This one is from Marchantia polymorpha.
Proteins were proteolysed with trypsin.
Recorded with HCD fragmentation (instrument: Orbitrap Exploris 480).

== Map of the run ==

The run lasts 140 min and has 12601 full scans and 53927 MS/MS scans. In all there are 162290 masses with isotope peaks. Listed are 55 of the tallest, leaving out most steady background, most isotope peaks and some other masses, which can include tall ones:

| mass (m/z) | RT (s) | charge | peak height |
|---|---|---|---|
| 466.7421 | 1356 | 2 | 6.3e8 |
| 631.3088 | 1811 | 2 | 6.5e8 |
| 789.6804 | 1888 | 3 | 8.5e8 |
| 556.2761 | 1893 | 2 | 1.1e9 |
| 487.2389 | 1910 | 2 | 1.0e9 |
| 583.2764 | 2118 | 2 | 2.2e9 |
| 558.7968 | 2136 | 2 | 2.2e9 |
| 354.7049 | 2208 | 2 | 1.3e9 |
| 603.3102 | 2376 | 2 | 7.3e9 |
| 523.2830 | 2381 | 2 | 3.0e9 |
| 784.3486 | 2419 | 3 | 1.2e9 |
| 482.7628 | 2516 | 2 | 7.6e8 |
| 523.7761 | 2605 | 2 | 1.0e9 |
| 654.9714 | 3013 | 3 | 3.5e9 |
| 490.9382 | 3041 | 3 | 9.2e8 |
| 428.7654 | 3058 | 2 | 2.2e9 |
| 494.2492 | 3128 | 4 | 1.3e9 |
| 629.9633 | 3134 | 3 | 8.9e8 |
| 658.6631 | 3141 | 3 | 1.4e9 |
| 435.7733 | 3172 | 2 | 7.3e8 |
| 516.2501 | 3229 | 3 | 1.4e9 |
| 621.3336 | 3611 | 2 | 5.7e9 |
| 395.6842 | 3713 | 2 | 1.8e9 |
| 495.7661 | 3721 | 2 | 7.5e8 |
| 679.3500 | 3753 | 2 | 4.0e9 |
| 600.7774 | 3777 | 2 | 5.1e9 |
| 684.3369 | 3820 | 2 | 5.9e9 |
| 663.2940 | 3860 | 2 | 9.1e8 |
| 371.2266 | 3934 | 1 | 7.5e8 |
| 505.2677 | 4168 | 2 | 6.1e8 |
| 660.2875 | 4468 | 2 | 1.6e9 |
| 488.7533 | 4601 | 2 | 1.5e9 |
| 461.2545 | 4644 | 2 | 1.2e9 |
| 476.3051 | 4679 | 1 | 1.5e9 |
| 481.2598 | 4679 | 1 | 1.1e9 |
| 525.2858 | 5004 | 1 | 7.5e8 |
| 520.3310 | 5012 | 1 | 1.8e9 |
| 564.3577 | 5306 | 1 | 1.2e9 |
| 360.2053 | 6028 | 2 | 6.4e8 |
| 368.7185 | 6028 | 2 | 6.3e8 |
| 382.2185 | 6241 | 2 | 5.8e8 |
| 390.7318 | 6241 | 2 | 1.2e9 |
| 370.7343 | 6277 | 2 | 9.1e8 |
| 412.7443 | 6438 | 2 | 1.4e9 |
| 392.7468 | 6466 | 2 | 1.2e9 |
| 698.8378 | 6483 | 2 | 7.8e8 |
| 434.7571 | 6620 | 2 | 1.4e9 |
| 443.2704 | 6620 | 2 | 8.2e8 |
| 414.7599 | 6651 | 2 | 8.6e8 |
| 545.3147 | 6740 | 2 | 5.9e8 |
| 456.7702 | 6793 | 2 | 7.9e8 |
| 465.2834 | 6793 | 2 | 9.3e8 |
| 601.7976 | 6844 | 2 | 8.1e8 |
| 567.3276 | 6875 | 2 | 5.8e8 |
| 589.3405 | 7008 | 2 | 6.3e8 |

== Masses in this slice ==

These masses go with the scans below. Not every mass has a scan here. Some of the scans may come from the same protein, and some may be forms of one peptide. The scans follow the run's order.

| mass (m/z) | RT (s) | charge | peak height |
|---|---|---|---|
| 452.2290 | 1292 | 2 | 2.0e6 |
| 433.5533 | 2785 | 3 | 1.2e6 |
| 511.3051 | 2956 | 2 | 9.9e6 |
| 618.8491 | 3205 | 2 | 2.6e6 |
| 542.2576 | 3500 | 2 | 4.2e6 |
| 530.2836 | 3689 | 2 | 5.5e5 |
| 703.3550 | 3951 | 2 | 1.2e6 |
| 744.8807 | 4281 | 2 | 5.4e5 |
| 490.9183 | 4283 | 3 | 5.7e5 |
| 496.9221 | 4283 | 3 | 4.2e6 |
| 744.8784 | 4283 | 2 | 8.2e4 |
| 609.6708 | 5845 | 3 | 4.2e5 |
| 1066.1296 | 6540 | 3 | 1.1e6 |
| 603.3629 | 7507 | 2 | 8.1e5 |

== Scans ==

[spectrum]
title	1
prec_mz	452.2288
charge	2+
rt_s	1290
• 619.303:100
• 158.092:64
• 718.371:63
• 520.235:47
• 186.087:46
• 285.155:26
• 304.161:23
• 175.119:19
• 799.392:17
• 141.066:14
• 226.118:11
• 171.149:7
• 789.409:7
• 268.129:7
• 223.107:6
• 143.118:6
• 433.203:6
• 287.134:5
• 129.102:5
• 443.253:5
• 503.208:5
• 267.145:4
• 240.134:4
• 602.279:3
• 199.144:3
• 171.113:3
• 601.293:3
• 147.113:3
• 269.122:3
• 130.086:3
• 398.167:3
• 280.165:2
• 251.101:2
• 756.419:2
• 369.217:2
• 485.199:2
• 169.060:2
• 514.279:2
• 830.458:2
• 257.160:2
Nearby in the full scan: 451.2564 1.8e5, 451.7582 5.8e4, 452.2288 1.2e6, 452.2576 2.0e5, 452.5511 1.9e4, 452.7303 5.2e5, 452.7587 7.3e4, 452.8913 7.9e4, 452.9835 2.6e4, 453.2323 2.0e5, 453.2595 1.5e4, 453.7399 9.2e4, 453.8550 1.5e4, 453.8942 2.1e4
Annotated peaks: 175.119 = y1 +R, 304.161 = y2 +E, 433.203 = y3 +E, 520.235 = y4 +S, 619.303 = y5 +V, 718.371 = y6 +V, 789.409 = y7 +A, 186.087 = b2 +NA, 285.155 = b3 +V, 287.134 = y2-17, 503.208 = y4-17, 601.293 = y5-18, 602.279 = y5-17, 169.060 = b2-17, 267.145 = b3-18, 268.129 = b3-17, 158.092 = a2, 257.160 = a3, 143.118 = int(AV-28), 171.113 = int(AV), 171.149 = int(VV-28), 199.144 = int(VV)
Match: NAVVSEER
Confidence: almost certain, 99%

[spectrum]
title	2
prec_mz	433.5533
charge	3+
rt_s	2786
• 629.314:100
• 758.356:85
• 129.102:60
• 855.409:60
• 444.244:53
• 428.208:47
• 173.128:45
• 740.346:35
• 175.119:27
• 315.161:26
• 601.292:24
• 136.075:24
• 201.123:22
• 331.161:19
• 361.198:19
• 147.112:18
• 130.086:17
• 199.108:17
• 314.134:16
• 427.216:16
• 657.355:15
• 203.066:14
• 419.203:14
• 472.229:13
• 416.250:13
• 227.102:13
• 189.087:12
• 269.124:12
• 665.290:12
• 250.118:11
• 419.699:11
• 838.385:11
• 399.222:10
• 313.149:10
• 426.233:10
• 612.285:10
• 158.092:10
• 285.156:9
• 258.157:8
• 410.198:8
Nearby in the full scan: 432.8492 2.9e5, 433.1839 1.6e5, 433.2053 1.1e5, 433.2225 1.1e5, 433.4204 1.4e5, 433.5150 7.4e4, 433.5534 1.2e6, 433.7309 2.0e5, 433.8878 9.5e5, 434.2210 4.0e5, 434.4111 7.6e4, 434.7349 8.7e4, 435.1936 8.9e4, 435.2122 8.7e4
Annotated peaks: 175.119 = y1 +R, 361.198 = y2 +W, 629.314 = y5 +GT(-h2o)Q, 315.161 = y5^2, 758.356 = y6 +E, 855.409 = y7 +P, 428.208 = y7^2, 331.161 = b3 +KSD, 444.244 = b4 +L, 158.092 = y1-17, 472.229 = y3-17, 612.285 = y5-17, 740.346 = y6-18, 838.385 = y7-17, 419.203 = y7-18^2, 419.699 = y7-17^2, 199.108 = b2-17, 313.149 = b3-18, 314.134 = b3-17, 426.233 = b4-18, 427.216 = b4-17, 416.250 = a4, 203.066 = int(SD), 227.102 = int(PE), 269.124 = int(GT(-h2o)Q)
Match: KSDLPEGT(-h2o)QWR
Confidence: highly likely, 90%

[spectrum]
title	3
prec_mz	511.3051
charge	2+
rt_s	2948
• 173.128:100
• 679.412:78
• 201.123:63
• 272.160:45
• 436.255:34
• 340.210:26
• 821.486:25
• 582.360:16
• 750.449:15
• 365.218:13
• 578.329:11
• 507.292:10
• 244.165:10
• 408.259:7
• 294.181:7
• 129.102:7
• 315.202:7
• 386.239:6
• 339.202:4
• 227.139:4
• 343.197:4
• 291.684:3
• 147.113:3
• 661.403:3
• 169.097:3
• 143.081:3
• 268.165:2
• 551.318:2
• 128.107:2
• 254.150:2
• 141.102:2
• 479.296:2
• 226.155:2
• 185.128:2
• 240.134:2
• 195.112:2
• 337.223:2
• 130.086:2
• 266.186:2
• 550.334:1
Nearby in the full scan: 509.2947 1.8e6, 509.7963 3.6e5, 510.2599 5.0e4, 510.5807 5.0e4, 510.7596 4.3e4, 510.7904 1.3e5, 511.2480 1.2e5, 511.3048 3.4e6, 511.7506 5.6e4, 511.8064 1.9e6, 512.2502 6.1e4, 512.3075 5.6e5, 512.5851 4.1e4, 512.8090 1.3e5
Annotated peaks: 147.113 = y1 +K, 244.165 = y2 +P, 315.202 = y3 +A, 386.239 = y4 +A, 582.360 = y6 +PV, 291.684 = y6^2, 679.412 = y7 +P, 340.210 = y7^2, 750.449 = y8 +A, 821.486 = y9 +A, 201.123 = b2 +SL, 272.160 = b3 +A, 343.197 = b4 +A, 129.102 = y1-18, 130.086 = y1-17, 226.155 = y2-18, 227.139 = y2-17, 254.150 = b3-18, 173.128 = a2, 141.102 = int(AP-28), 143.081 = int(AA), 169.097 = int(AP), 185.128 = int(LA), 195.112 = int(PP), 240.134 = int(AAP), 268.165 = int(PVA), 294.181 = int(PPV), 339.202 = int(PVAA), 365.218 = int(APPV), 436.255 = int(PPVAA)
Match: SLAAPPVAAPK
Confidence: almost certain, 99%

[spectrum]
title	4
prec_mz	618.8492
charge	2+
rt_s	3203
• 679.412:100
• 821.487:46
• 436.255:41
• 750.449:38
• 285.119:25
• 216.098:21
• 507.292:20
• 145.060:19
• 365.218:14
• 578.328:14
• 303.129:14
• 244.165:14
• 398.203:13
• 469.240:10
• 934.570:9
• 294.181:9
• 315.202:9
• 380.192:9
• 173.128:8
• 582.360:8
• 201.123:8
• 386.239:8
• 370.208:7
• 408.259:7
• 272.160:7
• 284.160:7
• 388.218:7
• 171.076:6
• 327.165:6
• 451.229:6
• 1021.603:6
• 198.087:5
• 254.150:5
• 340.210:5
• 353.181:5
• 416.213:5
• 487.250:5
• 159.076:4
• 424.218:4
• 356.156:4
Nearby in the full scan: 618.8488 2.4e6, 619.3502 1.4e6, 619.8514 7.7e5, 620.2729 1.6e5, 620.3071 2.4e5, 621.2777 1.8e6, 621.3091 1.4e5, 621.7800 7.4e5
Against scan 3, this peptide measures about 215.09 Da heavier. Shared peaks include scan 3's y2, y3, y4, y6, y7, y7^2, y8 and y9. Shifted by that mass: scan 3's b2 to 416.213 (b5 here), b3 to 487.250 (b6 here).
Annotated peaks: 244.165 = y2 +PK, 315.202 = y3 +A, 386.239 = y4 +A, 582.360 = y6 +PV, 679.412 = y7 +P, 340.210 = y7^2, 750.449 = y8 +A, 821.487 = y9 +A, 934.570 = y10 +L, 1021.603 = y11 +S, 145.060 = b2 +SG, 216.098 = b3 +A, 303.129 = b4 +S, 416.213 = b5 +L, 487.250 = b6 +A, 198.087 = b3-18, 285.119 = b4-18, 398.203 = b5-18, 469.240 = b6-18, 388.218 = a5, 159.076 = int(AS), 173.128 = int(SL-28), 201.123 = int(SL), 254.150 = int(ASL-18), 272.160 = int(ASL), 294.181 = int(PPV), 365.218 = int(APPV), 436.255 = int(PPVAA)
Match: SGASLAAPPVAAPK
Confidence: almost certain, 99%

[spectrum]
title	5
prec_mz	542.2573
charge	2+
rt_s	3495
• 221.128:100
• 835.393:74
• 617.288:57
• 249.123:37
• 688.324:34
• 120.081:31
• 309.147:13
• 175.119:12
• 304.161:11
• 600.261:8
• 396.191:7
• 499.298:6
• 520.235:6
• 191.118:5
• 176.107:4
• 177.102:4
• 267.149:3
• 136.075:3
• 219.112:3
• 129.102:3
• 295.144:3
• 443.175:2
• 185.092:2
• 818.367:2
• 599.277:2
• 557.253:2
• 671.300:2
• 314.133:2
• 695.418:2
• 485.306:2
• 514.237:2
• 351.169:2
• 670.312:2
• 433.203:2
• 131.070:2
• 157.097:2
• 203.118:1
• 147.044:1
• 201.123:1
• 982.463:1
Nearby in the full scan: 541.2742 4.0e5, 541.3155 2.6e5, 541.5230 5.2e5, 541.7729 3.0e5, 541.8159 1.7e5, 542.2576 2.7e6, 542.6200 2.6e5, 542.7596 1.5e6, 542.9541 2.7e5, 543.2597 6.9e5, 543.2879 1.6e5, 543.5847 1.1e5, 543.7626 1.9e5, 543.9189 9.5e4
Annotated peaks: 175.119 = y1 +R, 304.161 = y2 +E, 433.203 = y3 +E, 520.235 = y4 +S, 617.288 = y5 +P, 309.147 = y5^2, 688.324 = y6 +A, 835.393 = y7 +F, 982.463 = y8 +F, 249.123 = b2 +TF, 396.191 = b3 +F, 599.277 = y5-18, 600.261 = y5-17, 670.312 = y6-18, 671.300 = y6-17, 818.367 = y7-17, 221.128 = a2, 157.097 = int(PS-28), 185.092 = int(PS), 191.118 = int(FA-28), 219.112 = int(FA), 267.149 = int(FF-28), 295.144 = int(FF), 314.133 = int(PSE), 443.175 = int(PSEE), 120.081 = immonium F
Match: TFFAPSEER
Confidence: almost certain, 99%

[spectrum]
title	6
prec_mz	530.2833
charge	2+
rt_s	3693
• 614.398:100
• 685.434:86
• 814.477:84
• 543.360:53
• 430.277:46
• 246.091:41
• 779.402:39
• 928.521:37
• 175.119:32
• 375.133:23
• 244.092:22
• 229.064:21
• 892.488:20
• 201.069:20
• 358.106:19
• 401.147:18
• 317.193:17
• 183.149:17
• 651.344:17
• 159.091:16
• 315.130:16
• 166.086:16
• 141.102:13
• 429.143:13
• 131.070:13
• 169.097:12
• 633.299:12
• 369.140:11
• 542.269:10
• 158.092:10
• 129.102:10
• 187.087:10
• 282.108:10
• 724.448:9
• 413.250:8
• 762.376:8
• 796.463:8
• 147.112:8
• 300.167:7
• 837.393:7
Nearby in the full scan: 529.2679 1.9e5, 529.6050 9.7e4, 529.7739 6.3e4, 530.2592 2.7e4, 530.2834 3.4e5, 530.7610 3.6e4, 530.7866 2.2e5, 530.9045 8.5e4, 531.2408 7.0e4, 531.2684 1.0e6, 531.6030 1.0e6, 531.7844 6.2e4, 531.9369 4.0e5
Annotated peaks: 175.119 = y1 +R, 317.193 = y3 +AA, 430.277 = y4 +L, 543.360 = y5 +I, 614.398 = y6 +A, 685.434 = y7 +A, 814.477 = y8 +E, 928.521 = y9 +N, 246.091 = b2 +MN, 375.133 = b3 +E, 158.092 = y1-17, 300.167 = y3-17, 413.250 = y4-17, 796.463 = y8-18, 229.064 = b2-17, 358.106 = b3-17, 429.143 = b4-17, 244.092 = int(NE), 315.130 = int(NEA)
Match: MNEAAILAAR
Confidence: almost certain, 99%

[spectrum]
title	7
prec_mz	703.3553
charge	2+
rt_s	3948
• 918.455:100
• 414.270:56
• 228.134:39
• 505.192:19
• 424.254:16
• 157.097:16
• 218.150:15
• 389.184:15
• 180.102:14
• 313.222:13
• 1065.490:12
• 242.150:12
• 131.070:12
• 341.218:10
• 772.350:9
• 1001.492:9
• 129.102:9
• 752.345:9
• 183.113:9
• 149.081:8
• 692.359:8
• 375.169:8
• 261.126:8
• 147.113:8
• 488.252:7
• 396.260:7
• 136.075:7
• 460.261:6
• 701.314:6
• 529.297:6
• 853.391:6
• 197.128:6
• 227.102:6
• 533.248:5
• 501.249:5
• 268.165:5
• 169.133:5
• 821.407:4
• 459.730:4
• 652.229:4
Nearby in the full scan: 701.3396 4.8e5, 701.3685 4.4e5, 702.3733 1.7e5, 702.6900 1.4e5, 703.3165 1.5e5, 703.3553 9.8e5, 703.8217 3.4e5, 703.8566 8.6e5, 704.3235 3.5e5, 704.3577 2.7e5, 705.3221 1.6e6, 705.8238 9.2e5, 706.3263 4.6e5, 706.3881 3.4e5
Annotated peaks: 147.113 = y1 +K, 218.150 = y2 +A, 414.270 = y4 +PV, 529.297 = y5 +D, 692.359 = y6 +Y, 821.407 = y7 +E, 918.455 = y8 +P, 459.730 = y8^2, 1065.490 = y9 +M(ox), 533.248 = y9^2, 157.097 = b2 +VG, 228.134 = b3 +A, 341.218 = b4 +L, 488.252 = b5 +M(ox), 396.260 = y4-18, 1001.492 = y9-64, 501.249 = y9-64^2, 424.254 = b5-64, 129.102 = a2, 313.222 = a4, 460.261 = a5, 169.133 = int(PV-28), 197.128 = int(PV), 227.102 = int(PE), 242.150 = int(GAL), 261.126 = int(LM(ox)), 268.165 = int(PVA), 389.184 = int(GALM(ox)), 505.192 = int(PEYD), 701.314 = int(PEYDPV), 136.075 = immonium Y
Match: VGALM(ox)PEYDPVAK
Confidence: almost certain, 99%

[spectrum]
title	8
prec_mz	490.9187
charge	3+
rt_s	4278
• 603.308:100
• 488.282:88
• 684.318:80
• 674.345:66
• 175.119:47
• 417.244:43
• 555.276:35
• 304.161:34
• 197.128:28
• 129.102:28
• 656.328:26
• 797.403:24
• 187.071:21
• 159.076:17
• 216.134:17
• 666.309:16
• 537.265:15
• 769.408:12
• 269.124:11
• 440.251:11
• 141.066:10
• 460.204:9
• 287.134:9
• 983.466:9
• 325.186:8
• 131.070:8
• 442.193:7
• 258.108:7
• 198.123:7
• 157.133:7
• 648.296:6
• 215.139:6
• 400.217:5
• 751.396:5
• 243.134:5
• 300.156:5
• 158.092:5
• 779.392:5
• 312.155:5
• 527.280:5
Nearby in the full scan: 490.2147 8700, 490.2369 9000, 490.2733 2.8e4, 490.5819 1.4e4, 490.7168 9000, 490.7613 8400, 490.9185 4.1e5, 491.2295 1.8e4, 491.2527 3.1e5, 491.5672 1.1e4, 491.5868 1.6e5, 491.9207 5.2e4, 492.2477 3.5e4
Annotated peaks: 175.119 = y1 +R, 304.161 = y2 +E, 417.244 = y3 +L, 488.282 = y4 +A, 603.308 = y5 +D, 674.345 = y6 +A, 243.134 = b2 +EI, 555.276 = b5 +SKD(-h2o), 684.318 = b6 +E, 797.403 = b7 +I, 983.466 = b9 +AD, 158.092 = y1-17, 287.134 = y2-17, 400.217 = y3-17, 312.155 = b3-18, 440.251 = b4-18, 537.265 = b5-18, 666.309 = b6-18, 779.392 = b7-18, 215.139 = a2, 527.280 = a5, 656.328 = a6, 769.408 = a7, 159.076 = int(AD-28), 187.071 = int(AD), 198.123 = int(SK-18), 216.134 = int(SK), 258.108 = int(ADA), 300.156 = int(IAD), 442.193 = int(SKD(-h2o)E)
Match: EISKD(-h2o)EIADALER
Confidence: about even, 55%
Alternatives: EIS(-h2o)KDEIADALER (less likely, 30%); other (less likely, 15%)

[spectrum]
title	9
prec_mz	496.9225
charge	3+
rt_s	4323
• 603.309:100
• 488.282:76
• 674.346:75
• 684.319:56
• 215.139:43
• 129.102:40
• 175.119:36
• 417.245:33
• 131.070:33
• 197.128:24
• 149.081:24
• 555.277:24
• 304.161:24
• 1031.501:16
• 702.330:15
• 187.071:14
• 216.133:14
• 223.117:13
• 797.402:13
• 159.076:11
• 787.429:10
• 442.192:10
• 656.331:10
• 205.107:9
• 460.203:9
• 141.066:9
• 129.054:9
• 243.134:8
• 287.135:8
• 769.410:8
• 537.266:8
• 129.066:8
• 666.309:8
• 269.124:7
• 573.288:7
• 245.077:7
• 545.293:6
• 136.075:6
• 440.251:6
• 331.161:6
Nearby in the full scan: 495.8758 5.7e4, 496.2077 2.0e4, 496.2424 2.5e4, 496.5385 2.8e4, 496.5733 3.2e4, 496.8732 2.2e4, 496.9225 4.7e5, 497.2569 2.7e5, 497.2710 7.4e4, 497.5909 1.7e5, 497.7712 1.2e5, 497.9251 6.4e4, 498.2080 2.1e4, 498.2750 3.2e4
Annotated peaks: 175.119 = y1 +R, 304.161 = y2 +E, 417.245 = y3 +L, 488.282 = y4 +A, 603.309 = y5 +D, 674.346 = y6 +A, 787.429 = y7 +I, 1031.501 = y9 +DE, 243.134 = b2 +EI, 573.288 = b5 +SKD, 702.330 = b6 +E, 287.135 = y2-17, 656.331 = y6-18, 440.251 = b4-18, 555.277 = b5-18, 684.319 = b6-18, 797.402 = b7-18, 215.139 = a2, 545.293 = a5, 159.076 = int(AD-28), 187.071 = int(AD), 216.133 = int(SK), 245.077 = int(DE), 331.161 = int(SKD), 460.203 = int(SKDE)
Match: EISKDEIADALER
Confidence: almost certain, 99%

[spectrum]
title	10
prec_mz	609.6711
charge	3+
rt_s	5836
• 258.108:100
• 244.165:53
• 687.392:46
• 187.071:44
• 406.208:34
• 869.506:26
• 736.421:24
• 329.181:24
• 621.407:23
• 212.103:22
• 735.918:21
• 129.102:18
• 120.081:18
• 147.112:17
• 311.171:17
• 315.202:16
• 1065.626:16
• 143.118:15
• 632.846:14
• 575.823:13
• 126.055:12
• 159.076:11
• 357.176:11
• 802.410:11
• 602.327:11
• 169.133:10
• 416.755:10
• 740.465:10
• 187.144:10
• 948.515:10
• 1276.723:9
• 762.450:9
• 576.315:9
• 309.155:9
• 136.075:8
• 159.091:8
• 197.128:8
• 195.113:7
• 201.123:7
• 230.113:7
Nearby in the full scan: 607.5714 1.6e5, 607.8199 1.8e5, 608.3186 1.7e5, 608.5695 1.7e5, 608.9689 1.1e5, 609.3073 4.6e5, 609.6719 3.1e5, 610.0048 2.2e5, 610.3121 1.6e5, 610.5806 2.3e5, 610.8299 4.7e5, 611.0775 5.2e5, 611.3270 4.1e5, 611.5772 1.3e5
Annotated peaks: 147.112 = y1 +K, 244.165 = y2 +P, 315.202 = y3 +A, 740.465 = y7, 869.506 = y8 +E, 1065.626 = y10 +PV, 1276.723 = y12 +PN, 687.392 = y13^2 +P, 735.918 = y14^2 +P, 187.071 = b2 +AD, 258.108 = b3 +A, 357.176 = b4 +V, 129.102 = y1-18, 159.076 = a2, 230.113 = a3, 329.181 = a4, 169.133 = int(VP-28), 195.113 = int(PP), 197.128 = int(VP), 212.103 = int(PN), 309.155 = int(PPN), 311.171 = int(NPV), 406.208 = int(PPPN), 602.327 = int(PPPNPV), 736.421 = y14^2 13C
Match: ADAVPPPNPVEALQLAPK
Confidence: almost certain, 99%

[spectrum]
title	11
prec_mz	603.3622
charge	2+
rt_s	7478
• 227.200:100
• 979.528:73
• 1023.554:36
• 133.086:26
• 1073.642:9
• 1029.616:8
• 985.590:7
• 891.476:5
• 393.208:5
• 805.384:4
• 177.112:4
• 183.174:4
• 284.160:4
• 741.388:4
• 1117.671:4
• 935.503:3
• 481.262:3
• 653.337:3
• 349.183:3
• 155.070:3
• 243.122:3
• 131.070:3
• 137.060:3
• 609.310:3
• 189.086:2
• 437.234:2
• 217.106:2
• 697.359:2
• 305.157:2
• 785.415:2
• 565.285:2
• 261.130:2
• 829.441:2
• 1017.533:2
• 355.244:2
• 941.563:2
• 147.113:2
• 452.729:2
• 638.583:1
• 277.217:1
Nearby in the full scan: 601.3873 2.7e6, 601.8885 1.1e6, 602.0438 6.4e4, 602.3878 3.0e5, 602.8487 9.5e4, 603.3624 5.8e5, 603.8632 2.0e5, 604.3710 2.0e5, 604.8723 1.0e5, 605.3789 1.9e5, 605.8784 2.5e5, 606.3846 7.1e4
Annotated peaks: nothing assigned
Match: no peptide assigned

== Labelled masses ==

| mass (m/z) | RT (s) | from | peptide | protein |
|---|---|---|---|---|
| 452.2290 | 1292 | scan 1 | NAVVSEER | AAA+ ATPase domain-containing protein (A0A176WQF9) |
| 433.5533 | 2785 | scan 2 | KSDLPEGT(-h2o)QWR | AAA+ ATPase domain-containing protein (A0A176WQF9) |
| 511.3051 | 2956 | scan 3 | SLAAPPVAAPK | AAA+ ATPase domain-containing protein (A0A176WQF9) |
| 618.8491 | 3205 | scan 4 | SGASLAAPPVAAPK | AAA+ ATPase domain-containing protein (A0A176WQF9) |
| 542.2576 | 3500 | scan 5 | TFFAPSEER | AAA+ ATPase domain-containing protein (A0A176WQF9) |
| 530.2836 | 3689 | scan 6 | MNEAAILAAR | AAA+ ATPase domain-containing protein (A0A176WQF9) |
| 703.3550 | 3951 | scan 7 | VGALM(ox)PEYDPVAK | AAA+ ATPase domain-containing protein (A0A176WQF9) |
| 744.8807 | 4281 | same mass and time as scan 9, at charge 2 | EISKDEIADALER | AAA+ ATPase domain-containing protein (A0A176WQF9) |
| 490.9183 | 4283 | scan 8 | EISKD(-h2o)EIADALER (site uncertain) | AAA+ ATPase domain-containing protein (A0A176WQF9) |
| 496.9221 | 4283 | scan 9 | EISKDEIADALER | AAA+ ATPase domain-containing protein (A0A176WQF9) |
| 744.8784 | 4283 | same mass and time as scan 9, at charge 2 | EISKDEIADALER | AAA+ ATPase domain-containing protein (A0A176WQF9) |
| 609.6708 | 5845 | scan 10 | ADAVPPPNPVEALQLAPK | AAA+ ATPase domain-containing protein (A0A176WQF9) |
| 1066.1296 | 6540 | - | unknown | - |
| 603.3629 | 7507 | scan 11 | unknown | - |

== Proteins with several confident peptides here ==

- Scans 1, 2, 3, 4, 5, 6, 7, 8, 9 and 10: 9 peptides of AAA+ ATPase domain-containing protein (AXG93_2528s1390, A0A176WQF9). These scans cover residues 92-109, 116-140, 478-487, 492-504, 513-520, 534-546 and 559-567 of its 719 residues.